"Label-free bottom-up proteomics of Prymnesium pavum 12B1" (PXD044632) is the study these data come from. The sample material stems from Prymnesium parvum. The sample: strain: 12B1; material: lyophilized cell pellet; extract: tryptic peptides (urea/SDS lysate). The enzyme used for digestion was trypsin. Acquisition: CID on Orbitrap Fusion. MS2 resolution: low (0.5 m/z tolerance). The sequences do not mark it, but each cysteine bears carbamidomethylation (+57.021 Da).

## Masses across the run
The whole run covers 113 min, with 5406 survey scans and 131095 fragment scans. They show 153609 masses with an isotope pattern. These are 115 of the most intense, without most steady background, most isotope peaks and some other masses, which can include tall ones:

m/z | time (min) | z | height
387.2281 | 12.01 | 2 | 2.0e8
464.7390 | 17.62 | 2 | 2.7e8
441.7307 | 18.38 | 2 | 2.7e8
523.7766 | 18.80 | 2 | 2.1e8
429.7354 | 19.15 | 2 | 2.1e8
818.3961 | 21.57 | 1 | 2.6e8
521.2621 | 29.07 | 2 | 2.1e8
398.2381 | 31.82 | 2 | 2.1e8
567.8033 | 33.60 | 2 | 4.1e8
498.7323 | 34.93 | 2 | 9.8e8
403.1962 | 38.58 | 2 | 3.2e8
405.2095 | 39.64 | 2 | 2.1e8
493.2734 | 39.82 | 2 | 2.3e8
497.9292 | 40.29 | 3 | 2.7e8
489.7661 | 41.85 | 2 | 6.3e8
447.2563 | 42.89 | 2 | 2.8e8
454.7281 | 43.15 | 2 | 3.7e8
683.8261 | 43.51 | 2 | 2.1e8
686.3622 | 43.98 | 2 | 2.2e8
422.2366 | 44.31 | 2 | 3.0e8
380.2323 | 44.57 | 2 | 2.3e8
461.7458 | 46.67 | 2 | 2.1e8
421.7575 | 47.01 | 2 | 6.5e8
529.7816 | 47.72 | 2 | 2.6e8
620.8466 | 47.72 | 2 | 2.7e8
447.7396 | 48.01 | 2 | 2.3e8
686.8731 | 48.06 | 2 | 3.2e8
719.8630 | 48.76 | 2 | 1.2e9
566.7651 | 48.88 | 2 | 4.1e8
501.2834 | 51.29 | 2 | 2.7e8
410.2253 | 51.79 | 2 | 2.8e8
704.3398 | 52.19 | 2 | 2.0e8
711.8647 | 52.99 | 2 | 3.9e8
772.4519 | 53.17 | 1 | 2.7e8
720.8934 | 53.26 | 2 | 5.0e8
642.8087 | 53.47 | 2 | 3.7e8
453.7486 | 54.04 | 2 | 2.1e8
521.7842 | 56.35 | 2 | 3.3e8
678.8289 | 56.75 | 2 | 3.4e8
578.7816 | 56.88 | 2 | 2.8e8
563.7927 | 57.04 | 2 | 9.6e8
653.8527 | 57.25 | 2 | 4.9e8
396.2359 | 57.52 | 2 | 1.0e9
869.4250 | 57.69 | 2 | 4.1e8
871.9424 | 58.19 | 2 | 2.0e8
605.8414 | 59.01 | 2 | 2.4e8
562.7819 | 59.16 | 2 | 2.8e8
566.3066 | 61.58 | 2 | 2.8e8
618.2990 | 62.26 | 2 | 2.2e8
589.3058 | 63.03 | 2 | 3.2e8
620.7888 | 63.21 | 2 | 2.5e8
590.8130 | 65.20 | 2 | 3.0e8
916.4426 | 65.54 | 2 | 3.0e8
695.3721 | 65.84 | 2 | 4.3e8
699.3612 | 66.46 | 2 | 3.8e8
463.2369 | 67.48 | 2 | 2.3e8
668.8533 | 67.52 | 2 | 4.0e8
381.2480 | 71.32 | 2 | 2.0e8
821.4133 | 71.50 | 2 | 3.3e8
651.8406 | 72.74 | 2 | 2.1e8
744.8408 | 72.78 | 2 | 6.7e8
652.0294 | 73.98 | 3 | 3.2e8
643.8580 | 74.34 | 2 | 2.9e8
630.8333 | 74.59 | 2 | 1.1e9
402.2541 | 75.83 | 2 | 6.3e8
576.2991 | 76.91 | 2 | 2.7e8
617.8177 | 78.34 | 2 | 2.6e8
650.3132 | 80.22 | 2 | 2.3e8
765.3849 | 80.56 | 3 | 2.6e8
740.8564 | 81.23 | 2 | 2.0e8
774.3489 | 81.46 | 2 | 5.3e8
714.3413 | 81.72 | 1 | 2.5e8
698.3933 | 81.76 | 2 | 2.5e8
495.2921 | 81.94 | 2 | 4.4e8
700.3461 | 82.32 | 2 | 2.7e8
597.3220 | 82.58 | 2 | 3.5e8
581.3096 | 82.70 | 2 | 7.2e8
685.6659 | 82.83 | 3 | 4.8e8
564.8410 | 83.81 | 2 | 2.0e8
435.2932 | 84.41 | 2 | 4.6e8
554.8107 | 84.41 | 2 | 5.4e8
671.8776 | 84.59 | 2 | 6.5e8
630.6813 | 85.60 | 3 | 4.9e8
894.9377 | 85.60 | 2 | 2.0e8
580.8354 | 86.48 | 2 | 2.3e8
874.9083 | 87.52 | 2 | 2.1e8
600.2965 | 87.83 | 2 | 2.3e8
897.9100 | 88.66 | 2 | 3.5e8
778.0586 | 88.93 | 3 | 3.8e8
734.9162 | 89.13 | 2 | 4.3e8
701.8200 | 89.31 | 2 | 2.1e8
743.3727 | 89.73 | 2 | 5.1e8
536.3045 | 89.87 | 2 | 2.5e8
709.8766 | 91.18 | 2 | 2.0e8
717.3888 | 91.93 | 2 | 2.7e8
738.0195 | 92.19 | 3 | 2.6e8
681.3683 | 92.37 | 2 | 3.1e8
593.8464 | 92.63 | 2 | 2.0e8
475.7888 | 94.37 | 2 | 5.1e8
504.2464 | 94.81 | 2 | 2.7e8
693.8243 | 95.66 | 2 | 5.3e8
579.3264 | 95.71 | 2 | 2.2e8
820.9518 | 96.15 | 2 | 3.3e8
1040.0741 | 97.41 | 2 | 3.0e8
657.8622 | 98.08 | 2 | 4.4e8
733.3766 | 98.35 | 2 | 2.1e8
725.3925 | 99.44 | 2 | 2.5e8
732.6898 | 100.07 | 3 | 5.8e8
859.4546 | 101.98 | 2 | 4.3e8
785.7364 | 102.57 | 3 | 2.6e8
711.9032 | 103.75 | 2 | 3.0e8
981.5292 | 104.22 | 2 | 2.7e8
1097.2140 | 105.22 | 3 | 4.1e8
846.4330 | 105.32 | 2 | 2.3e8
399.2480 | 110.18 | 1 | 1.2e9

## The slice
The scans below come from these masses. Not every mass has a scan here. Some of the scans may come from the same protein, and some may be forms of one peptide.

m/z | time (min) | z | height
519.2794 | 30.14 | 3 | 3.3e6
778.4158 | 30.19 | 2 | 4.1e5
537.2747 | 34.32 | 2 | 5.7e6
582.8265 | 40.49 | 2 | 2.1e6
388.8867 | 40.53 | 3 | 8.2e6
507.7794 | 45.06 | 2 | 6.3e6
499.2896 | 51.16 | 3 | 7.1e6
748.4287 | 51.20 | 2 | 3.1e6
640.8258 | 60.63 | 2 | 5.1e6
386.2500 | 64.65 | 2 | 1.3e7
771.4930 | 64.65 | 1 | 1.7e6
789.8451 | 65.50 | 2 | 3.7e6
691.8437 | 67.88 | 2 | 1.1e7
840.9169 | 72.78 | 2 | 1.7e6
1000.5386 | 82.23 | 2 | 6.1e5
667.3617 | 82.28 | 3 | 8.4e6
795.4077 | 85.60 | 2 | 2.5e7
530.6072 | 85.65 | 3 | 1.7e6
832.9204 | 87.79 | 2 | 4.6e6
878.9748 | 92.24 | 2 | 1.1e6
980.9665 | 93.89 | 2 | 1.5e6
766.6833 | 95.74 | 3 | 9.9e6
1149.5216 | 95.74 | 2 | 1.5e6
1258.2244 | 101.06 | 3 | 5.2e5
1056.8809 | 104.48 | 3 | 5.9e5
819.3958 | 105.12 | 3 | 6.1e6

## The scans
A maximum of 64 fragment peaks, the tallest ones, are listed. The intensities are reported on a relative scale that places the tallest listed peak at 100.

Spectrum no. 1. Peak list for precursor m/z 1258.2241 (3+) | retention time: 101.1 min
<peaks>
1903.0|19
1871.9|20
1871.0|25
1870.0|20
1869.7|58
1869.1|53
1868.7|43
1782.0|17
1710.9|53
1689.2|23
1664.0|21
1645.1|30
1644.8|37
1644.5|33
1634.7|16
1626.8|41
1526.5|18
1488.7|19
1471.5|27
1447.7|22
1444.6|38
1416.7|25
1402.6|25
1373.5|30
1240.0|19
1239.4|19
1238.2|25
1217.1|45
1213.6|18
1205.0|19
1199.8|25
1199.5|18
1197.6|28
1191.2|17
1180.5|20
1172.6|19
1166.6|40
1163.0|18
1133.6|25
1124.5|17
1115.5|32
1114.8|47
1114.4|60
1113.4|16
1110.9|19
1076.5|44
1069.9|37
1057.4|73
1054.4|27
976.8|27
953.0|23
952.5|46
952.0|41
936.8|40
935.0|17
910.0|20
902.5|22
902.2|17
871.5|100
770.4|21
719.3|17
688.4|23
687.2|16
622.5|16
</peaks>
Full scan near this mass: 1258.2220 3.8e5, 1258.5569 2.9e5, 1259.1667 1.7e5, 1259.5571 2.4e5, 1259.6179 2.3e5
Fragment annotation: [(1057.4, "y9"), (1114.4, "y10"), (1213.6, "y11"), (1373.5, "y12"), (687.2, "y12++"), (1444.6, "y13"), (1180.5, "y22++"), (1526.5, "b14"), (1710.9, "b16"), (1782.0, "b17"), (1199.8, "b23++"), (1191.2, "b23-H2O++"), (1124.5, "a11"), (1626.8, "y30++ or b31++")]
Matches:
1. QGYGLTETCAATCIALAEDNSTACVGPPQESACIR via the M+1 peak (0.90)
Source protein: AMP-dependent synthetase/ligase domain-containing protein (AB1Y20_002949, A0AB34JAL9)

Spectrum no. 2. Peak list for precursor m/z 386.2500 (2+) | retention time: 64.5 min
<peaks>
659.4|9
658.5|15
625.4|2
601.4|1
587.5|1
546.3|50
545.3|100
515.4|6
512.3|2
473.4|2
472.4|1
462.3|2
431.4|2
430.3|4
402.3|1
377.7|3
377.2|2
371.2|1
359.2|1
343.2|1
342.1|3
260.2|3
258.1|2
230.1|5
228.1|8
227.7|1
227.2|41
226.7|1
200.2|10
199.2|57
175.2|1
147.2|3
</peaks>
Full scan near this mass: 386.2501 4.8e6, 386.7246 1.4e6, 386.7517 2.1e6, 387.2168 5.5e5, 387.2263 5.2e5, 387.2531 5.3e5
Fragment annotation: [(147.2, "y1"), (260.2, "y2"), (359.2, "y3"), (430.3, "y4"), (545.3, "y5"), (658.5, "y6"), (227.2, "b2"), (342.1, "b3"), (512.3, "b5"), (625.4, "b6"), (199.2, "a2")]
Matches:
1. LLDAVLK (0.90)
Source protein: AMP-dependent synthetase/ligase domain-containing protein (AB1Y20_002949, A0AB34JAL9)

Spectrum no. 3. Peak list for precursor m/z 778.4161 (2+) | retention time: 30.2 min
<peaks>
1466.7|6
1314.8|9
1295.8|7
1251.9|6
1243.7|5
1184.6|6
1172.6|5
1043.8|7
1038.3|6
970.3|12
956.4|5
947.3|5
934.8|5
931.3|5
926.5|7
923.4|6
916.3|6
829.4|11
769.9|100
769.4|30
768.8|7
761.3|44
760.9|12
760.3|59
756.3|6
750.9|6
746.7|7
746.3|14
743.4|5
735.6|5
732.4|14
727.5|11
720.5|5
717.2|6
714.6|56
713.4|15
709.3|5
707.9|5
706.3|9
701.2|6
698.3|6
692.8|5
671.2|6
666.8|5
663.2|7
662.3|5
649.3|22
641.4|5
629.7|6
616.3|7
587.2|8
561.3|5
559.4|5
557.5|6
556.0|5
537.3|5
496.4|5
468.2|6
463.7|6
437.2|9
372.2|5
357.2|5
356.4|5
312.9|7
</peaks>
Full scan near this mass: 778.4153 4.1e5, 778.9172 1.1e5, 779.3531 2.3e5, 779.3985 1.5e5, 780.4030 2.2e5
Fragment annotation: [(372.2, "y3"), (629.7, "y5"), (829.4, "y7"), (1043.8, "y9"), (1172.6, "y10"), (587.2, "y10++"), (1243.7, "y11"), (1314.8, "y12"), (714.6, "y13++"), (727.5, "b7"), (1184.6, "b11"), (926.5, "y8-H2O"), (496.4, "b5-NH3"), (709.3, "b7-H2O"), (1295.8, "b12-NH3"), (356.4, "a4"), (769.4, "prec-H2O++")]
Matches:
1. QLAAEVDAEKEKPK (0.99)
Source protein: PDZ domain-containing protein (AB1Y20_020239, A0AB34JUI5)

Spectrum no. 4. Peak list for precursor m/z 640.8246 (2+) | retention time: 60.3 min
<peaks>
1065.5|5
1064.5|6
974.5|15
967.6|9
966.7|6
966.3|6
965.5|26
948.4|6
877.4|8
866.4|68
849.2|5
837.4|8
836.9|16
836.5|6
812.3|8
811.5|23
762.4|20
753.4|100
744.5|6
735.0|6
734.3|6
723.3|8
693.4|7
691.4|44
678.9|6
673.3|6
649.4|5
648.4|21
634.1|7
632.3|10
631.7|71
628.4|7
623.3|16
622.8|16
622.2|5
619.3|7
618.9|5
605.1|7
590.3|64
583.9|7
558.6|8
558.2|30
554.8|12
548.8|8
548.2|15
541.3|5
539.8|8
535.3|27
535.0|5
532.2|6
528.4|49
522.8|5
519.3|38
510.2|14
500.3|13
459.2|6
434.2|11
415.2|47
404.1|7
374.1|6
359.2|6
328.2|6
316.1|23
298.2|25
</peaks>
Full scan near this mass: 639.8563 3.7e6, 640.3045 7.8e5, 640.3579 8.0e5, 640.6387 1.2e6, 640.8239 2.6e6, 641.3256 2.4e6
Fragment annotation: [(519.3, "y4"), (590.3, "y5"), (753.4, "y6"), (866.4, "y7"), (965.5, "y8"), (1064.5, "y9"), (316.1, "b3"), (415.2, "b4"), (528.4, "b5"), (691.4, "b6"), (762.4, "b7"), (877.4, "b8"), (948.4, "y8-NH3"), (298.2, "b3-H2O"), (744.5, "b7-H2O"), (500.3, "a5"), (631.7, "prec-H2O++"), (966.3, "y8 isotope")]
Matches:
1. DTVVLYADTQR (0.99)
Source protein: AMP-dependent synthetase/ligase domain-containing protein (AB1Y20_002949, A0AB34JAL9)

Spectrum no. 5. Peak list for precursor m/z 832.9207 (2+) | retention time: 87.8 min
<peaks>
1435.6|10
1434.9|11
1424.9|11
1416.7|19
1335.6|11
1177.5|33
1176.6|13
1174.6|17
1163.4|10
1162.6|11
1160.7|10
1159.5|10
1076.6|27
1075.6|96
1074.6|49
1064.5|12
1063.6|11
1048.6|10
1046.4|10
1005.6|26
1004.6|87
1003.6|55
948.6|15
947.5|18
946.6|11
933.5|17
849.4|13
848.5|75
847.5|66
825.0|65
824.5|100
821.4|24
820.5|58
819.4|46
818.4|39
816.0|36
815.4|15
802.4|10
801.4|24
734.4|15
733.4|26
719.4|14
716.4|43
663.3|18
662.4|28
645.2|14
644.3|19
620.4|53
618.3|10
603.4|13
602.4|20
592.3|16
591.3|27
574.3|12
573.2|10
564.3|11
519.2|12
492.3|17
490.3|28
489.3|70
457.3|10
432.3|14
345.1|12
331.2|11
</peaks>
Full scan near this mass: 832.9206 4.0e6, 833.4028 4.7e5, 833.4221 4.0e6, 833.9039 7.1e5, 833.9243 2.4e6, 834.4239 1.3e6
Fragment annotation: [(331.2, "y3"), (432.3, "y4"), (489.3, "y5"), (602.4, "y6"), (733.4, "y7"), (847.5, "y8"), (946.6, "y9"), (1003.6, "y10"), (1074.6, "y11"), (492.3, "b4"), (591.3, "b5"), (662.4, "b6"), (719.4, "b7"), (818.4, "b8"), (1063.6, "b10"), (1176.6, "b11"), (574.3, "b5-NH3"), (644.3, "b6-H2O"), (801.4, "b8-NH3"), (1046.4, "b10-NH3"), (1159.5, "b11-NH3"), (1416.7, "b14-NH3"), (490.3, "y5 isotope"), (734.4, "y7 isotope"), (802.4, "b8-NH3 isotope")]
Matches:
1. FSQEVAGVNMLGTVGR (0.99)
Source protein: NADH dehydrogenase subunit 11 (AB1Y20_017134, A0AB34ICG3)

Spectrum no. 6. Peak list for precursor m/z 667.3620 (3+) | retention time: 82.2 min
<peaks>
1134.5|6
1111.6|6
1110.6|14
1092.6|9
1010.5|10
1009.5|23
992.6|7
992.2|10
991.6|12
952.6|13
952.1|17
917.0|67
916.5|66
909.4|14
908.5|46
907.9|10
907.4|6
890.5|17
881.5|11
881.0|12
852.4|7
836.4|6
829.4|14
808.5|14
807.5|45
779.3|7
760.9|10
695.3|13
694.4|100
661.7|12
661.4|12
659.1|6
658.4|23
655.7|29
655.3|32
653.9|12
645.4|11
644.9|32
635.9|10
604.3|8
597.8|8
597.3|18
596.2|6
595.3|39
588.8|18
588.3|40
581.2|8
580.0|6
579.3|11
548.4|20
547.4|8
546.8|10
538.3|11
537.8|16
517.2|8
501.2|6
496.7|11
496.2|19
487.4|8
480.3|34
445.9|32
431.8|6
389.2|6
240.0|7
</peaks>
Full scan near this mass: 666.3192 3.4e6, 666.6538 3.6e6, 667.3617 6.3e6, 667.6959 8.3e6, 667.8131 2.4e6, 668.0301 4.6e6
Fragment annotation: [(480.3, "y4"), (595.3, "y5"), (694.4, "y6"), (807.5, "y7"), (908.5, "y8"), (1009.5, "y9"), (1110.6, "y10"), (852.4, "y15++"), (881.0, "y16++"), (917.0, "y17++"), (952.1, "y18++"), (240.0, "b3"), (581.2, "b6"), (389.2, "b8++"), (890.5, "b9"), (445.9, "b9++"), (991.6, "b10"), (1092.6, "b11"), (597.3, "b12++"), (653.9, "b13++"), (760.9, "b15++"), (907.4, "y17-H2O++"), (487.4, "b10-H2O++"), (537.8, "b11-H2O++"), (644.9, "b13-H2O++"), (496.2, "b10++ or y9-H2O++"), (546.8, "b11++ or y10-H2O++"), (596.2, "y5 isotope"), (695.3, "y6 isotope"), (808.5, "y7 isotope"), (909.4, "y8 isotope"), (1010.5, "y9 isotope"), (1111.6, "y10 isotope")]
Matches:
1. PAAGQRPVLTTTIVDGFEK (0.99)
Source protein: AMP-dependent synthetase/ligase domain-containing protein (AB1Y20_002949, A0AB34JAL9)

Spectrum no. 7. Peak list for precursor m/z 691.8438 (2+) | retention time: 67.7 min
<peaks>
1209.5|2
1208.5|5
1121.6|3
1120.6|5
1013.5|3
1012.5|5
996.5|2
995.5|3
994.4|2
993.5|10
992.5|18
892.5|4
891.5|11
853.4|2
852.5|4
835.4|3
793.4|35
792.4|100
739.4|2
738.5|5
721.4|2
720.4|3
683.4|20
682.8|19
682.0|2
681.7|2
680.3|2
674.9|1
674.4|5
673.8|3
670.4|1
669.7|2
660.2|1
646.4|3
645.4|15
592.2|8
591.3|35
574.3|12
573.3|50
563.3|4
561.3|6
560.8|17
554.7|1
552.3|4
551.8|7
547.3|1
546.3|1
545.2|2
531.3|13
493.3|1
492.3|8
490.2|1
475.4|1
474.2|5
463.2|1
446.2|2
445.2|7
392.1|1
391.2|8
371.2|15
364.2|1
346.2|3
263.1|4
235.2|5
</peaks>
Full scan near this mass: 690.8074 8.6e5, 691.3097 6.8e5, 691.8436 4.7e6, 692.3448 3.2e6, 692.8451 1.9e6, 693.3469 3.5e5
Fragment annotation: [(371.2, "y3"), (531.3, "y4"), (645.4, "y5"), (792.4, "y6"), (891.5, "y7"), (992.5, "y8"), (1120.6, "y9"), (560.8, "y9++"), (263.1, "b2"), (391.2, "b3"), (492.3, "b4"), (591.3, "b5"), (738.5, "b6"), (852.5, "b7"), (1012.5, "b8"), (1208.5, "b10"), (551.8, "y9-H2O++"), (474.2, "b4-H2O"), (573.3, "b5-H2O"), (720.4, "b6-H2O"), (835.4, "b7-NH3"), (995.5, "b8-NH3"), (235.2, "a2"), (563.3, "a5"), (682.8, "prec-H2O++"), (392.1, "b3 isotope"), (493.3, "b4 isotope"), (592.2, "b5 isotope"), (646.4, "y5 isotope"), (739.4, "b6 isotope"), (793.4, "y6 isotope"), (853.4, "b7 isotope"), (892.5, "y7 isotope"), (993.5, "y8 isotope"), (996.5, "b8-NH3 isotope"), (1013.5, "b8 isotope"), (1121.6, "y9 isotope"), (1209.5, "b10 isotope")]
Matches:
1. YVQTVFNCPVR (0.99)
Source protein: AMP-dependent synthetase/ligase domain-containing protein (AB1Y20_002949, A0AB34JAL9)

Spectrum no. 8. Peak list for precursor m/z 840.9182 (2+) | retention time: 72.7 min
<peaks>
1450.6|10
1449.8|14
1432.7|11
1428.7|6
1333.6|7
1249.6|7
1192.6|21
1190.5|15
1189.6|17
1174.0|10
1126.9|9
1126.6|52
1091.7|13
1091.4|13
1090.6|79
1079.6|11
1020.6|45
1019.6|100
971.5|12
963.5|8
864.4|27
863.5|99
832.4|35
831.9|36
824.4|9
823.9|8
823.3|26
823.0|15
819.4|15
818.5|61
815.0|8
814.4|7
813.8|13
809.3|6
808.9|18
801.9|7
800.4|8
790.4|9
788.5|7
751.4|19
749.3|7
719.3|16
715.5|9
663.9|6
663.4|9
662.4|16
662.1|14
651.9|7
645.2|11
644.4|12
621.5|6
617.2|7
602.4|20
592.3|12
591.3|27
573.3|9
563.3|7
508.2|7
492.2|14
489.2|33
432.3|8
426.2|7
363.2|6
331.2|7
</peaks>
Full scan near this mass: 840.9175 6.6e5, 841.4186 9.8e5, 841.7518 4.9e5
Compared with scan 5, this peptide measures about 15.99 Da heavier. The peaks in common include scan 5's b5, b6, b7, b8, y3, y4, y5 and y6. Shifted by that mass: that scan's b10 to 1079.6, b11 to 1192.6, y7 to 749.3, y8 to 863.5, y10 to 1019.6.
Fragment annotation: [(331.2, "y3"), (432.3, "y4"), (489.2, "y5"), (602.4, "y6"), (749.3, "y7"), (863.5, "y8"), (1019.6, "y10"), (1090.6, "y11"), (1189.6, "y12"), (363.2, "b3"), (492.2, "b4"), (591.3, "b5"), (662.4, "b6"), (719.3, "b7"), (818.5, "b8"), (1079.6, "b10"), (1192.6, "b11"), (1249.6, "b12"), (1449.8, "b14"), (1428.7, "y14-H2O"), (573.3, "b5-H2O"), (644.4, "b6-H2O"), (800.4, "b8-H2O"), (1333.6, "b13-NH3"), (1432.7, "b14-NH3"), (563.3, "a5"), (790.4, "a8"), (831.9, "prec-H2O++"), (592.3, "b5 isotope"), (663.4, "b6 isotope"), (819.4, "b8 isotope"), (864.4, "y8 isotope"), (1020.6, "y10 isotope"), (1190.5, "y12 isotope"), (1450.6, "b14 isotope")]
Matches:
1. FSQEVAGVNM[Oxidation]LGTVGR (0.99)
Source protein: NADH dehydrogenase subunit 11 (AB1Y20_017134, A0AB34ICG3)

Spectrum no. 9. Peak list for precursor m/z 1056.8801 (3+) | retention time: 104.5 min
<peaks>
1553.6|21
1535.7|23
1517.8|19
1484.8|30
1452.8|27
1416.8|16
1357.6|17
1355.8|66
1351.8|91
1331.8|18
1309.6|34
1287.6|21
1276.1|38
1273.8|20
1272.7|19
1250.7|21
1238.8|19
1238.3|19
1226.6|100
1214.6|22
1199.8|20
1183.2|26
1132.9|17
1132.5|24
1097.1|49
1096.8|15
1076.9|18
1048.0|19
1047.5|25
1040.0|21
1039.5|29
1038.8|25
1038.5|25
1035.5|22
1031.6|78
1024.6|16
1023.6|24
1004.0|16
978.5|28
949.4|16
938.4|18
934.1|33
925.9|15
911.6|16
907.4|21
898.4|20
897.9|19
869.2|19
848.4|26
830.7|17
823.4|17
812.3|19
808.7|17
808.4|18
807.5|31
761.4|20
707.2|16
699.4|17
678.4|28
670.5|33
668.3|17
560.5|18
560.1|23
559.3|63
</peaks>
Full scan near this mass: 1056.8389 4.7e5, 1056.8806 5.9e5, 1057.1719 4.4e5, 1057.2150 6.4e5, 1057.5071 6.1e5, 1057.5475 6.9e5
Fragment annotation: [(670.5, "y6"), (911.6, "y9"), (1355.8, "y13"), (678.4, "y13++"), (1484.8, "y14"), (1276.1, "y24++"), (907.4, "b16++"), (1214.6, "b22++"), (1035.5, "b9-H2O"), (812.3, "b7 or y8")]
Matches:
1. M[Oxidation]LQTKPPQIGDAQM[Oxidation]LEPTVFVAAPAVLDR (0.90)
Source protein: AMP-dependent synthetase/ligase domain-containing protein (AB1Y20_002949, A0AB34JAL9)

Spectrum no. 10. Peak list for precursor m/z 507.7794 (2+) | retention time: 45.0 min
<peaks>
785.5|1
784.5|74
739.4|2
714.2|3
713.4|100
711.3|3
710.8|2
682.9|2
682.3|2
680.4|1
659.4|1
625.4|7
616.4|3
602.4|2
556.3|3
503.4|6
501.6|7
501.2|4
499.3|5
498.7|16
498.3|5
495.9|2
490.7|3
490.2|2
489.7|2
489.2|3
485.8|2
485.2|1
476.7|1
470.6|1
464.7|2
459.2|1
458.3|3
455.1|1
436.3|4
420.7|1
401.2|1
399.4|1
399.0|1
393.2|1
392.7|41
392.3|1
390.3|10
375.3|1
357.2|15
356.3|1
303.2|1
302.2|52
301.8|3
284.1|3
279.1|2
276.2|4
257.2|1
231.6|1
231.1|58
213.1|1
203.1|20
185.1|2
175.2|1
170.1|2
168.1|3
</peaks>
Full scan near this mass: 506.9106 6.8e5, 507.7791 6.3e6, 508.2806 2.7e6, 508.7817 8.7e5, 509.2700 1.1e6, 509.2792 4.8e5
Fragment annotation: [(276.2, "y2"), (390.3, "y3"), (503.4, "y4"), (616.4, "y5"), (713.4, "y6"), (357.2, "y6++"), (784.5, "y7"), (392.7, "y7++"), (231.1, "b2"), (302.2, "b3"), (625.4, "b6"), (284.1, "b3-H2O"), (203.1, "a2"), (498.7, "prec-H2O++"), (785.5, "y7 isotope")]
Matches:
1. TEAPLLNTR (0.99)
Source protein: NADH dehydrogenase subunit 11 (AB1Y20_017134, A0AB34ICG3)

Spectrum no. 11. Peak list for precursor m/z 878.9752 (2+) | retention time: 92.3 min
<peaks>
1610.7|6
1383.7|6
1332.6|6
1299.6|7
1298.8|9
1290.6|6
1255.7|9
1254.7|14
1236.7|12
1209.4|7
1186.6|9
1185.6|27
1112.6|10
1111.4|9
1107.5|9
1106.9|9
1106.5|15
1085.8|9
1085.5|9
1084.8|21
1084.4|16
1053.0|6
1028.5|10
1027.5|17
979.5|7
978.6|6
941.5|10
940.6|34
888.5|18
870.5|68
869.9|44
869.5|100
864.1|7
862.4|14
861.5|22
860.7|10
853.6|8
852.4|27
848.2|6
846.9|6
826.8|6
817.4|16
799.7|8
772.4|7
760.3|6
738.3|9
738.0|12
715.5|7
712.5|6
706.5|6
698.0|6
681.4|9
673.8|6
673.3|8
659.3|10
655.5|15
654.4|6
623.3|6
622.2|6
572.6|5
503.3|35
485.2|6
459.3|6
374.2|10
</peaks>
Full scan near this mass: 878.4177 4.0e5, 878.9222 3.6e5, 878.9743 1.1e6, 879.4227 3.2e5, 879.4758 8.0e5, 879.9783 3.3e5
Fragment annotation: [(374.2, "y3"), (503.3, "y4"), (659.3, "y6"), (772.4, "y7"), (869.5, "y8"), (940.6, "y9"), (1027.5, "y10"), (1084.8, "y11"), (1185.6, "y12"), (1298.8, "y13"), (715.5, "y14++"), (459.3, "b4"), (673.3, "b6"), (817.4, "b8"), (888.5, "b9"), (1254.7, "b13"), (1383.7, "b14"), (1610.7, "b16"), (485.2, "y4-H2O"), (706.5, "y14-H2O++"), (655.5, "b6-H2O"), (712.5, "b7-H2O"), (1236.7, "b13-H2O"), (869.9, "prec-H2O++"), (941.5, "y9 isotope"), (1028.5, "y10 isotope"), (1186.6, "y12 isotope"), (1255.7, "b13 isotope"), (1299.6, "y13 isotope")]
Matches:
1. VEVMLTGSAPLGVEVQK (0.99)
Source protein: AMP-dependent synthetase/ligase domain-containing protein (AB1Y20_002949, A0AB34JAL9)

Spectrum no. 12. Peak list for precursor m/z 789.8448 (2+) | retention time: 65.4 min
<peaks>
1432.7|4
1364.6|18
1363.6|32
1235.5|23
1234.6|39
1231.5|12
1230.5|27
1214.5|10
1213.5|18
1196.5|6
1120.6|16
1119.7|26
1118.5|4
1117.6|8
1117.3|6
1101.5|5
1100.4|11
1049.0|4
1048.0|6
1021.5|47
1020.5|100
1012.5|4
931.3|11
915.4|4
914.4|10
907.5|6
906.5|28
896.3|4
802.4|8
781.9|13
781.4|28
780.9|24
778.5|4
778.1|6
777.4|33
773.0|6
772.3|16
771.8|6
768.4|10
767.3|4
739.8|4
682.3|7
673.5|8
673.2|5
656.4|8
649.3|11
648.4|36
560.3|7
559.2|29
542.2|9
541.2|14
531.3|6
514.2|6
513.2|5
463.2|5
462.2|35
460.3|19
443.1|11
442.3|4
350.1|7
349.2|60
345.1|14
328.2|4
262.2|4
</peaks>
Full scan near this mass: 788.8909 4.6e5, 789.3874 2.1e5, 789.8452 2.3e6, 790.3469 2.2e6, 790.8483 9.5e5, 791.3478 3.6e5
Fragment annotation: [(262.2, "y2"), (349.2, "y3"), (462.2, "y4"), (648.4, "y5"), (777.4, "y6"), (906.5, "y7"), (1020.5, "y8"), (1119.7, "y9"), (1234.6, "y10"), (1363.6, "y11"), (682.3, "y11++"), (345.1, "b3"), (460.3, "b4"), (559.2, "b5"), (802.4, "b7"), (931.3, "b8"), (1230.5, "b10"), (1432.7, "b12"), (328.2, "b3-NH3"), (442.3, "b4-H2O"), (443.1, "b4-NH3"), (541.2, "b5-H2O"), (914.4, "b8-NH3"), (1100.4, "b9-NH3"), (1213.5, "b10-NH3"), (531.3, "a5"), (780.9, "prec-H2O++"), (350.1, "y3 isotope"), (463.2, "y4 isotope"), (649.3, "y5 isotope"), (907.5, "y7 isotope"), (915.4, "b8-NH3 isotope"), (1021.5, "y8 isotope"), (1120.6, "y9 isotope"), (1214.5, "b10-NH3 isotope"), (1231.5, "b10 isotope"), (1235.5, "y10 isotope"), (1364.6, "y11 isotope")]
Matches:
1. TNEDVNEEWISDK (0.99)
Source protein: NADH dehydrogenase subunit 11 (AB1Y20_017134, A0AB34ICG3)

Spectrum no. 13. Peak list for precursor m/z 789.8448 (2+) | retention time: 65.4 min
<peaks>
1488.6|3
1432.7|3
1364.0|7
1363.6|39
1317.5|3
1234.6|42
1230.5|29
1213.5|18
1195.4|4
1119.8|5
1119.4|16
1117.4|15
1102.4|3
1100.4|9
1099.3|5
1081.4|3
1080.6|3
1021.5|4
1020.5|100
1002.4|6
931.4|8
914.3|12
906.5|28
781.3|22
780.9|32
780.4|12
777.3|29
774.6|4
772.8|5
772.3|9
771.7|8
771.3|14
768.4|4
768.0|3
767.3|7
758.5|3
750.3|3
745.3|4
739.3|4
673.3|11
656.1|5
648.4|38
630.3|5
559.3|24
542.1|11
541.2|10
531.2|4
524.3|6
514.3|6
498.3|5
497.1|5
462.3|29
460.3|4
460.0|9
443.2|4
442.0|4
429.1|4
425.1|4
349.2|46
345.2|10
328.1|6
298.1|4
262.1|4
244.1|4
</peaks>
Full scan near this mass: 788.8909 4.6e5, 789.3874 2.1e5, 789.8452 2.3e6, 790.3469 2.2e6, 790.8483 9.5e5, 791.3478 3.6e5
Same precursor as scan 12 and at about the same time. Shared peaks include scan 12's y4, y5, y6, y7, y8, y9, y10 and y11.
Fragment annotation: [(262.1, "y2"), (349.2, "y3"), (462.3, "y4"), (648.4, "y5"), (777.3, "y6"), (906.5, "y7"), (1020.5, "y8"), (1119.4, "y9"), (1234.6, "y10"), (1363.6, "y11"), (739.3, "y12++"), (345.2, "b3"), (460.0, "b4"), (559.3, "b5"), (673.3, "b6"), (931.4, "b8"), (1117.4, "b9"), (1230.5, "b10"), (1317.5, "b11"), (1432.7, "b12"), (244.1, "y2-H2O"), (630.3, "y5-H2O"), (1002.4, "y8-H2O"), (1102.4, "y9-NH3"), (328.1, "b3-NH3"), (442.0, "b4-H2O"), (541.2, "b5-H2O"), (914.3, "b8-NH3"), (1099.3, "b9-H2O"), (1100.4, "b9-NH3"), (1213.5, "b10-NH3"), (531.2, "a5"), (780.9, "prec-H2O++"), (1021.5, "y8 isotope")]
Matches:
1. TNEDVNEEWISDK (0.99)
Source protein: NADH dehydrogenase subunit 11 (AB1Y20_017134, A0AB34ICG3)

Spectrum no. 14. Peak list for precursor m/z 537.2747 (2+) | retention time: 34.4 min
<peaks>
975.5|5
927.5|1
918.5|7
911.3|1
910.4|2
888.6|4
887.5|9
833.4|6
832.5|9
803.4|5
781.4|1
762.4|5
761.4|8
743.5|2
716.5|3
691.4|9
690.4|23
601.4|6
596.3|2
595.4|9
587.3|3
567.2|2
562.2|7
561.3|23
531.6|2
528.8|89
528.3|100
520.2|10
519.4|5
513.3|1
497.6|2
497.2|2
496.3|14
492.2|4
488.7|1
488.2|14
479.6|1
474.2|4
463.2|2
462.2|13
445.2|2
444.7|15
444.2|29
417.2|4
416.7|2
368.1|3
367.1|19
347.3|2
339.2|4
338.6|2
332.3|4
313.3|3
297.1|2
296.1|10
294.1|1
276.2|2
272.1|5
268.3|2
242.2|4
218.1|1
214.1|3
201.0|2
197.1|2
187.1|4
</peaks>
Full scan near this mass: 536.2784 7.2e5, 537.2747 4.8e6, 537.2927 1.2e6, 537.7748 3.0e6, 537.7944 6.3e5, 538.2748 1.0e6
Against scan 3, the neutral mass is about 482.28 Da lighter. Moved by the same mass: that scan's y7 to 347.3 (y3 here), y9 to 561.3 (y5 here), y10 to 690.4 (y6 here), y11 to 761.4 (y7 here), y12 to 832.5 (y8 here).
Fragment annotation: [(276.2, "y2"), (347.3, "y3"), (462.2, "y4"), (561.3, "y5"), (690.4, "y6"), (761.4, "y7"), (832.5, "y8"), (416.7, "y8++"), (242.2, "b2"), (313.3, "b3"), (513.3, "b5"), (444.2, "y4-H2O"), (296.1, "b3-NH3"), (367.1, "b4-NH3"), (496.3, "b5-NH3"), (595.4, "b6-NH3"), (214.1, "a2"), (528.3, "prec-H2O++"), (368.1, "b4-NH3 isotope"), (463.2, "y4 isotope"), (497.2, "b5-NH3 isotope"), (562.2, "y5 isotope"), (596.3, "b6-NH3 isotope"), (691.4, "y6 isotope")]
Matches:
1. QLAAEVDAEK (0.99)
Source protein: PDZ domain-containing protein (AB1Y20_020239, A0AB34JUI5)

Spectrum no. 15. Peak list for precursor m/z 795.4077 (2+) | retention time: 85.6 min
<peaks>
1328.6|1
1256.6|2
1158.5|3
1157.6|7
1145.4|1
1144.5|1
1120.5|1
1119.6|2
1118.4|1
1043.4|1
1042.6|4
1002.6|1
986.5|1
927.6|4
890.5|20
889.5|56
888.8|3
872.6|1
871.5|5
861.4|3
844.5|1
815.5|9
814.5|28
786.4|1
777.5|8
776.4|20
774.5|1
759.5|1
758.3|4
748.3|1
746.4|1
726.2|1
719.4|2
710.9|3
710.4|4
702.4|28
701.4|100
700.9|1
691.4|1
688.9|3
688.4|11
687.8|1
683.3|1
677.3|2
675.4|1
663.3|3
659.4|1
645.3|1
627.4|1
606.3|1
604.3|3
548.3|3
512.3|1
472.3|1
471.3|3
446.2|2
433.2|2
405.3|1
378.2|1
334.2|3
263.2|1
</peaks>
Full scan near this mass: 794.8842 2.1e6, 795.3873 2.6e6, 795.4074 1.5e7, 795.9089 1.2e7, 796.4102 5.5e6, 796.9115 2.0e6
Fragment annotation: [(446.2, "y4"), (604.3, "y6"), (701.4, "y7"), (814.5, "y8"), (927.6, "y9"), (1042.6, "y10"), (1157.6, "y11"), (710.4, "y13++"), (334.2, "b3"), (433.2, "b4"), (548.3, "b5"), (663.3, "b6"), (776.4, "b7"), (889.5, "b8"), (758.3, "b7-H2O"), (871.5, "b8-H2O"), (861.4, "a8"), (702.4, "y7 isotope"), (759.5, "b7-H2O isotope"), (777.5, "b7 isotope"), (815.5, "y8 isotope"), (872.6, "b8-H2O isotope"), (890.5, "b8 isotope"), (1043.4, "y10 isotope"), (1158.5, "y11 isotope")]
Matches:
1. AVYVDDILPGTEAAR (0.99)
Source protein: PDZ domain-containing protein (AB1Y20_020239, A0AB34JUI5)

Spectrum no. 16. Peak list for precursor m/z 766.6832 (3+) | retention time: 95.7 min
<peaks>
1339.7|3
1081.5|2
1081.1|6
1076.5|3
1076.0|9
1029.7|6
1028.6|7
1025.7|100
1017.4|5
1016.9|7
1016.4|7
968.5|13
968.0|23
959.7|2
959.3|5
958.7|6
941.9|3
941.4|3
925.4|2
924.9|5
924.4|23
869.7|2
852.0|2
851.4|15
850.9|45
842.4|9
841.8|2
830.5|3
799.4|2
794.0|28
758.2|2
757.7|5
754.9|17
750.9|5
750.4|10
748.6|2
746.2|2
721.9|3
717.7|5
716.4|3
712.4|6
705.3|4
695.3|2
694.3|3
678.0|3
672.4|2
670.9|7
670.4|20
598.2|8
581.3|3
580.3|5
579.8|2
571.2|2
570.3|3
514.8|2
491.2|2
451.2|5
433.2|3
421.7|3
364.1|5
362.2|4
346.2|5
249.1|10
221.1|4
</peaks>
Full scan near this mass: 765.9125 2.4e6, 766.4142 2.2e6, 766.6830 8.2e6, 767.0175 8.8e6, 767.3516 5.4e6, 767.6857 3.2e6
Fragment annotation: [(362.2, "y4"), (491.2, "y5"), (705.3, "y7"), (842.4, "y8"), (421.7, "y8++"), (1028.6, "y9"), (514.8, "y9++"), (1339.7, "y12"), (670.4, "y12++"), (750.4, "y13++"), (794.0, "y14++"), (850.9, "y15++"), (924.4, "y16++"), (968.0, "y17++"), (1025.7, "y18++"), (1076.0, "y19++"), (249.1, "b2"), (364.1, "b3"), (451.2, "b4"), (598.2, "b5"), (712.4, "b6"), (799.4, "b7"), (959.3, "b8"), (346.2, "b3-H2O"), (433.2, "b4-H2O"), (580.3, "b5-H2O"), (694.3, "b6-H2O"), (941.4, "b8-H2O"), (221.1, "a2"), (1029.7, "y9 isotope")]
Matches:
1. FTDSFNSCPTLWHTIEASGK (0.99)
Source protein: AMP-dependent synthetase/ligase domain-containing protein (AB1Y20_002949, A0AB34JAL9)

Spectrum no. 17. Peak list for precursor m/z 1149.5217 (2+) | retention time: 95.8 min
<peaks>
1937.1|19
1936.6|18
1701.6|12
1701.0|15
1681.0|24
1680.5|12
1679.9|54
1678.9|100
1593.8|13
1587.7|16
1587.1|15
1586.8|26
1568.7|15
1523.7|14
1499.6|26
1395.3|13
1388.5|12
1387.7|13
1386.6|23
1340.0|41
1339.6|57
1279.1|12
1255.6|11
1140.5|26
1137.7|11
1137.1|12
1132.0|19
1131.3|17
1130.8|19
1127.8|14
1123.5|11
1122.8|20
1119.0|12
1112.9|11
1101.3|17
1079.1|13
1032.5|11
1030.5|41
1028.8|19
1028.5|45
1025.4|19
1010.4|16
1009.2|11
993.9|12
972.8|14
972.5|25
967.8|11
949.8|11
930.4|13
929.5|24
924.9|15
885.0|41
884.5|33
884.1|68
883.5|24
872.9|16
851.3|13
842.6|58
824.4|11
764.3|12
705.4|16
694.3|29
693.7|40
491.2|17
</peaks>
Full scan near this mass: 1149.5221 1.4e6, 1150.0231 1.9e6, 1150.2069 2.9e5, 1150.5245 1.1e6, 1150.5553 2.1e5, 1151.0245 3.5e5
The same neutral mass as scan 16, in a different charge state and at about the same time. The peaks in common include scan 16's y5, y7, y8, y9, y12, y15++ and y18++.
Fragment annotation: [(491.2, "y5"), (705.4, "y7"), (842.6, "y8"), (1028.5, "y9"), (1339.6, "y12"), (1499.6, "y13"), (1586.8, "y14"), (1701.0, "y15"), (851.3, "y15++"), (1025.4, "y18++"), (1593.8, "b13"), (1937.1, "b16"), (824.4, "y8-H2O"), (1568.7, "y14-H2O"), (694.3, "b6-H2O")]
Matches:
1. FTDSFNSCPTLWHTIEASGK (0.99)
Source protein: AMP-dependent synthetase/ligase domain-containing protein (AB1Y20_002949, A0AB34JAL9)

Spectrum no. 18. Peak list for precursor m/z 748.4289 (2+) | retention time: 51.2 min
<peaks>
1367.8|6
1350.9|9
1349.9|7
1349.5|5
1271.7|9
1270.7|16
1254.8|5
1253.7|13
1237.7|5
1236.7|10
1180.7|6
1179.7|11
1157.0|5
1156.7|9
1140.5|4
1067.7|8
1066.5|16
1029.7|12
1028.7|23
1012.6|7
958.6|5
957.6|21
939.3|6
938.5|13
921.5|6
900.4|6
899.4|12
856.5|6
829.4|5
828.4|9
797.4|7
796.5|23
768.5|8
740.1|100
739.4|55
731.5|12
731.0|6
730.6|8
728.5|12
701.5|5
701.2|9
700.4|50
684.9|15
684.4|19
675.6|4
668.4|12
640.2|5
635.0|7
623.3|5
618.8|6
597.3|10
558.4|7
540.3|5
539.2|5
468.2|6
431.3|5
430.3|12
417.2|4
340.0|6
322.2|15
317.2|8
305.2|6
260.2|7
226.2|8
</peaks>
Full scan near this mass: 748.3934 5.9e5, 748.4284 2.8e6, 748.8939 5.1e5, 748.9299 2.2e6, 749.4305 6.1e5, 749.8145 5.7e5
Fragment annotation: [(260.2, "y2"), (317.2, "y3"), (430.3, "y4"), (558.4, "y5"), (728.5, "y7"), (856.5, "y8"), (957.6, "y9"), (1028.7, "y10"), (1156.7, "y11"), (1270.7, "y12"), (1367.8, "y13"), (684.4, "y13++"), (226.2, "b2"), (468.2, "b4"), (539.2, "b5"), (640.2, "b6"), (768.5, "b7"), (938.5, "b9"), (1066.5, "b10"), (1179.7, "b11"), (1236.7, "b12"), (1253.7, "y12-NH3"), (322.2, "b3-H2O"), (623.3, "b6-NH3"), (921.5, "b9-NH3"), (739.4, "prec-H2O++"), (939.3, "b9 isotope"), (958.6, "y9 isotope"), (1029.7, "y10 isotope"), (1067.7, "b10 isotope"), (1180.7, "b11 isotope"), (1237.7, "b12 isotope"), (1254.8, "y12-NH3 isotope"), (1271.7, "y12 isotope")]
Matches:
1. KPNQATQGLQLGLK (0.99)
Source protein: PDZ domain-containing protein (AB1Y20_020239, A0AB34JUI5)

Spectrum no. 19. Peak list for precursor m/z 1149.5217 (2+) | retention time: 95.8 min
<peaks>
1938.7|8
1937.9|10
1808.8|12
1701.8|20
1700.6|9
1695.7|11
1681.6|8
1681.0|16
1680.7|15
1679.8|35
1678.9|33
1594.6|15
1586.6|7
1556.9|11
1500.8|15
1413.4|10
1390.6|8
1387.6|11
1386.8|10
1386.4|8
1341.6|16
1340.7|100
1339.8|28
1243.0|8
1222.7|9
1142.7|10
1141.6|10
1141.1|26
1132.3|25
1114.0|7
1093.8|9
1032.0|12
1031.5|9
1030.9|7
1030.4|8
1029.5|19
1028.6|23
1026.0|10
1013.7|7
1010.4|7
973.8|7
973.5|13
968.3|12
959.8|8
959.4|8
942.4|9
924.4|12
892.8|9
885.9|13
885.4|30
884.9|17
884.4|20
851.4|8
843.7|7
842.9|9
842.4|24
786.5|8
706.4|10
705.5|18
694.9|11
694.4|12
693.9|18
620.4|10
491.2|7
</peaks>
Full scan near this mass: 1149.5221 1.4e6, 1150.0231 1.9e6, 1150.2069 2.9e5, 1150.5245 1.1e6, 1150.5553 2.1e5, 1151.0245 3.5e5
Same precursor as scan 17 and at about the same time. Recurring here: that scan's y5, y7, y8, y9, y12, y14, y15 and y15++.
Fragment annotation: [(491.2, "y5"), (705.5, "y7"), (842.4, "y8"), (1028.6, "y9"), (1141.6, "y10"), (1339.8, "y12"), (1586.6, "y14"), (1700.6, "y15"), (851.4, "y15++"), (924.4, "y16++"), (968.3, "y17++"), (959.4, "b8"), (1010.4, "y9-H2O"), (694.4, "b6-H2O"), (942.4, "b8-NH3"), (706.4, "y7 isotope"), (1029.5, "y9 isotope")]
Matches:
1. FTDSFNSCPTLWHTIEASGK (0.99)
Source protein: AMP-dependent synthetase/ligase domain-containing protein (AB1Y20_002949, A0AB34JAL9)

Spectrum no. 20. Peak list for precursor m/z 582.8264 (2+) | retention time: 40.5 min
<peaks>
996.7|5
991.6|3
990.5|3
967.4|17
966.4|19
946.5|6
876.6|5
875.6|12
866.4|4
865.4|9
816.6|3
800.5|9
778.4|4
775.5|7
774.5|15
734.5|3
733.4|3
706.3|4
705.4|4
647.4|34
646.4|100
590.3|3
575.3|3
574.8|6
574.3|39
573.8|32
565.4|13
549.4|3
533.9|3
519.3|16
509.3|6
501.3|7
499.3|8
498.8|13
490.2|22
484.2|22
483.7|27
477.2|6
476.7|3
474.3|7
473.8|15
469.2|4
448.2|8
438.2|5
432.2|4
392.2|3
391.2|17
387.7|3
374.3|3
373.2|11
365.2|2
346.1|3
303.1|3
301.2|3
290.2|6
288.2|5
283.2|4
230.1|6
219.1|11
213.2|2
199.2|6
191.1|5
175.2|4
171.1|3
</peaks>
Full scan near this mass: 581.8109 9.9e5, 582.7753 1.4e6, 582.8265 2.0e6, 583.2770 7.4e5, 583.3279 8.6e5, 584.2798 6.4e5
Fragment annotation: [(175.2, "y1"), (303.1, "y2"), (549.4, "y4"), (646.4, "y5"), (774.5, "y6"), (387.7, "y6++"), (875.6, "y7"), (438.2, "y7++"), (946.5, "y8"), (473.8, "y8++"), (509.3, "y9++"), (219.1, "b2"), (290.2, "b3"), (391.2, "b4"), (519.3, "b5"), (990.5, "b9"), (373.2, "b4-H2O"), (501.3, "b5-H2O"), (191.1, "a2"), (574.3, "prec-H2O++"), (374.3, "b4-H2O isotope"), (392.2, "b4 isotope"), (647.4, "y5 isotope"), (775.5, "y6 isotope"), (876.6, "y7 isotope"), (991.6, "b9 isotope")]
Matches:
1. FAATKPFVQR (0.99)
Source protein: AMP-dependent synthetase/ligase domain-containing protein (AB1Y20_002949, A0AB34JAL9)

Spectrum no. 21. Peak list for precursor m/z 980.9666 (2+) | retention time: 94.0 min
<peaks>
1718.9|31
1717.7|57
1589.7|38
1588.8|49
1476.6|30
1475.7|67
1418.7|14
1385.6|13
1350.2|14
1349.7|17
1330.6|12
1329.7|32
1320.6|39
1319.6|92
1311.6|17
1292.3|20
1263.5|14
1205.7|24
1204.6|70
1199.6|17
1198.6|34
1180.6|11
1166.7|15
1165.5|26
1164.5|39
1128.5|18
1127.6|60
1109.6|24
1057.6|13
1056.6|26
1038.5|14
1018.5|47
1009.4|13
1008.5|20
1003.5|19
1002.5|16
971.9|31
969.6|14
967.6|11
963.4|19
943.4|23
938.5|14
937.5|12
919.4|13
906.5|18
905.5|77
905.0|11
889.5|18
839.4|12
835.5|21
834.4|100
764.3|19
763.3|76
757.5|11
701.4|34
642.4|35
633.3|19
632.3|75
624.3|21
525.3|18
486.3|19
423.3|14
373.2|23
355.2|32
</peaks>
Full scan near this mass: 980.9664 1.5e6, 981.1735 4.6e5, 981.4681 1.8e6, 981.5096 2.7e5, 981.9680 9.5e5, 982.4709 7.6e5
Fragment annotation: [(632.3, "y5"), (763.3, "y6"), (834.4, "y7"), (905.5, "y8"), (1018.5, "y9"), (1204.6, "y11"), (1319.6, "y12"), (1418.7, "y13"), (1475.7, "y14"), (1588.8, "y15"), (486.3, "b5"), (642.4, "b7"), (757.5, "b8"), (943.4, "b10"), (1056.6, "b11"), (1127.6, "b12"), (1198.6, "b13"), (1329.7, "b14"), (355.2, "b4-H2O"), (525.3, "b6-H2O"), (624.3, "b7-H2O"), (1038.5, "b11-H2O"), (1109.6, "b12-H2O"), (1180.6, "b13-H2O"), (1311.6, "b14-H2O"), (373.2, "b4 or y3"), (1717.7, "y16 or b17"), (971.9, "prec-H2O++"), (633.3, "y5 isotope"), (764.3, "y6 isotope"), (835.5, "y7 isotope"), (906.5, "y8 isotope"), (1057.6, "b11 isotope"), (1128.5, "b12 isotope"), (1199.6, "b13 isotope"), (1205.7, "y11 isotope"), (1320.6, "y12 isotope"), (1330.6, "b14 isotope"), (1476.6, "y14 isotope"), (1589.7, "y15 isotope")]
Matches:
1. TAAELGVDGELAAMCVEPK (0.99)
Source protein: AMP-dependent synthetase/ligase domain-containing protein (AB1Y20_002949, A0AB34JAL9)

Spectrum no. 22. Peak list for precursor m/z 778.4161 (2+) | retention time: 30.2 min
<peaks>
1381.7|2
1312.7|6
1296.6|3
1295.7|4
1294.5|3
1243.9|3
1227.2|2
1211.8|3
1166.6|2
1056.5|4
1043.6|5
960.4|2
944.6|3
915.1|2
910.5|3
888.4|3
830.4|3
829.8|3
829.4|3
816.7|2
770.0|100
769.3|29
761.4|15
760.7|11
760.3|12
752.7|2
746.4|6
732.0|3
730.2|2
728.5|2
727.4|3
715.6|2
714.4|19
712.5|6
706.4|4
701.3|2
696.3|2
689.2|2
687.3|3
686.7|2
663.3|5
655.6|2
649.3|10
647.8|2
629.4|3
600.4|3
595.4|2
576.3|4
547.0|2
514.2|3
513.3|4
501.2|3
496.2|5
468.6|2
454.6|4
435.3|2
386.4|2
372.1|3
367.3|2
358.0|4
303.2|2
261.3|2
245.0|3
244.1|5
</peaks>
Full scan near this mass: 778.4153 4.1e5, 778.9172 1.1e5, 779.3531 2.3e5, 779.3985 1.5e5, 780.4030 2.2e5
The same precursor as scan 3 and at about the same time. Shared peaks include scan 3's b7, y3, y5, y7, y9 and y13++.
Fragment annotation: [(244.1, "y2"), (372.1, "y3"), (501.2, "y4"), (629.4, "y5"), (829.4, "y7"), (944.6, "y8"), (1043.6, "y9"), (714.4, "y13++"), (513.3, "b5"), (727.4, "b7"), (1312.7, "b12"), (367.3, "b4-NH3"), (496.2, "b5-NH3"), (595.4, "b6-NH3"), (910.5, "b9-NH3"), (1166.6, "b11-H2O"), (1295.7, "b12-NH3"), (649.3, "y12-H2O++ or y12-NH3++"), (769.3, "prec-H2O++")]
Matches:
1. QLAAEVDAEKEKPK (0.99)
Source protein: PDZ domain-containing protein (AB1Y20_020239, A0AB34JUI5)

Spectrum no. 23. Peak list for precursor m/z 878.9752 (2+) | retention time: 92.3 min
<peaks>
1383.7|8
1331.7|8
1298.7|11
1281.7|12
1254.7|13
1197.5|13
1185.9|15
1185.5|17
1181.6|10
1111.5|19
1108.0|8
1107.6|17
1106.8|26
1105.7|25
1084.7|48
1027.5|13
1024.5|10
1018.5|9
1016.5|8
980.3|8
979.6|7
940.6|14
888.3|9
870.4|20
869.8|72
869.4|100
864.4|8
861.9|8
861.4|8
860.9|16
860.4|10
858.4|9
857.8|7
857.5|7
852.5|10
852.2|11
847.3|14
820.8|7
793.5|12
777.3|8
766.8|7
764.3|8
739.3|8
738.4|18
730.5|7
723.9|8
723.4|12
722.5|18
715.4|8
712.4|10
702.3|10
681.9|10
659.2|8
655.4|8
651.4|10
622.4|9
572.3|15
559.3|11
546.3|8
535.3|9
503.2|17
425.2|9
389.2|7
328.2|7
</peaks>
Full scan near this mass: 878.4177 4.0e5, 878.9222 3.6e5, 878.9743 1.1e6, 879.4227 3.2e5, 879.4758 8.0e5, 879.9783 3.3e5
The same precursor as scan 11 and at about the same time. The peaks in common include scan 11's y6, y8, y9, y10, y11, y12, y13 and y14++.
Fragment annotation: [(503.2, "y4"), (659.2, "y6"), (869.4, "y8"), (940.6, "y9"), (1027.5, "y10"), (1084.7, "y11"), (1185.5, "y12"), (1298.7, "y13"), (715.4, "y14++"), (328.2, "b3"), (572.3, "b5"), (730.5, "b7"), (888.3, "b9"), (1254.7, "b13"), (1383.7, "b14"), (852.5, "y8-NH3"), (1281.7, "y13-NH3"), (655.4, "b6-H2O"), (712.4, "b7-H2O"), (702.3, "a7")]
Matches:
1. VEVMLTGSAPLGVEVQK (0.99)
Source protein: AMP-dependent synthetase/ligase domain-containing protein (AB1Y20_002949, A0AB34JAL9)

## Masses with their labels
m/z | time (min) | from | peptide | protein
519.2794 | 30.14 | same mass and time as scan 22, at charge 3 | QLAAEVDAEKEKPK | PDZ domain-containing protein (A0AB34JUI5)
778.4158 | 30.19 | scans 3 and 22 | QLAAEVDAEKEKPK | PDZ domain-containing protein (A0AB34JUI5)
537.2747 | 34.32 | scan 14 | QLAAEVDAEK | PDZ domain-containing protein (A0AB34JUI5)
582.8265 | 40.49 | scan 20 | FAATKPFVQR | AMP-dependent synthetase/ligase domain-containing protein (A0AB34JAL9)
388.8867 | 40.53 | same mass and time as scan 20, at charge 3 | FAATKPFVQR | AMP-dependent synthetase/ligase domain-containing protein (A0AB34JAL9)
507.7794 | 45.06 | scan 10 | TEAPLLNTR | NADH dehydrogenase subunit 11 (A0AB34ICG3)
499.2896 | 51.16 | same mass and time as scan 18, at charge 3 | KPNQATQGLQLGLK | PDZ domain-containing protein (A0AB34JUI5)
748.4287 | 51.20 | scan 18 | KPNQATQGLQLGLK | PDZ domain-containing protein (A0AB34JUI5)
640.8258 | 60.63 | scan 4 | DTVVLYADTQR | AMP-dependent synthetase/ligase domain-containing protein (A0AB34JAL9)
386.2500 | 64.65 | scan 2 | LLDAVLK | AMP-dependent synthetase/ligase domain-containing protein (A0AB34JAL9)
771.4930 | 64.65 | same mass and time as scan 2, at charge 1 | LLDAVLK | AMP-dependent synthetase/ligase domain-containing protein (A0AB34JAL9)
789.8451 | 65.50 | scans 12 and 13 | TNEDVNEEWISDK | NADH dehydrogenase subunit 11 (A0AB34ICG3)
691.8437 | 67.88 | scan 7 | YVQTVFNCPVR | AMP-dependent synthetase/ligase domain-containing protein (A0AB34JAL9)
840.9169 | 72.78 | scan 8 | FSQEVAGVNM[Oxidation]LGTVGR | NADH dehydrogenase subunit 11 (A0AB34ICG3)
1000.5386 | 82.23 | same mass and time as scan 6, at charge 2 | PAAGQRPVLTTTIVDGFEK | AMP-dependent synthetase/ligase domain-containing protein (A0AB34JAL9)
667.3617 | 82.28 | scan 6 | PAAGQRPVLTTTIVDGFEK | AMP-dependent synthetase/ligase domain-containing protein (A0AB34JAL9)
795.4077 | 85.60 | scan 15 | AVYVDDILPGTEAAR | PDZ domain-containing protein (A0AB34JUI5)
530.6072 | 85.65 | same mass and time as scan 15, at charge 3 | AVYVDDILPGTEAAR | PDZ domain-containing protein (A0AB34JUI5)
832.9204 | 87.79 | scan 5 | FSQEVAGVNMLGTVGR | NADH dehydrogenase subunit 11 (A0AB34ICG3)
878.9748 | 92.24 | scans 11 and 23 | VEVMLTGSAPLGVEVQK | AMP-dependent synthetase/ligase domain-containing protein (A0AB34JAL9)
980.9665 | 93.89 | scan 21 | TAAELGVDGELAAMCVEPK | AMP-dependent synthetase/ligase domain-containing protein (A0AB34JAL9)
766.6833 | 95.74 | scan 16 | FTDSFNSCPTLWHTIEASGK | AMP-dependent synthetase/ligase domain-containing protein (A0AB34JAL9)
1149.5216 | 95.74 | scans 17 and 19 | FTDSFNSCPTLWHTIEASGK | AMP-dependent synthetase/ligase domain-containing protein (A0AB34JAL9)
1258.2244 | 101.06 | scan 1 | QGYGLTETCAATCIALAEDNSTACVGPPQESACIR via the M+1 peak | AMP-dependent synthetase/ligase domain-containing protein (A0AB34JAL9)
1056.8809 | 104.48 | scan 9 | M[Oxidation]LQTKPPQIGDAQM[Oxidation]LEPTVFVAAPAVLDR | AMP-dependent synthetase/ligase domain-containing protein (A0AB34JAL9)
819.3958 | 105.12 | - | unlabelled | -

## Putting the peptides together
- Scans 1, 2, 4, 6, 7, 9, 11, 16, 17, 19, 20, 21 and 23: 10 peptides of AMP-dependent synthetase/ligase domain-containing protein (AB1Y20_002949, A0AB34JAL9). These scans cover residues 22-41, 47-65, 101-111, 311-339, 348-357, 397-459 and 598-623 of its 681 residues.
- Scans 3, 14, 15, 18 and 22: 4 peptides of PDZ domain-containing protein (AB1Y20_020239, A0AB34JUI5). These scans cover residues 70-83, 91-105 and 187-200 of its 205 residues.
- Scans 5, 8, 10, 12 and 13: 3 peptides of NADH dehydrogenase subunit 11 (AB1Y20_017134, A0AB34ICG3). These scans cover residues 213-228, 305-317 and 432-440 of its 730 residues.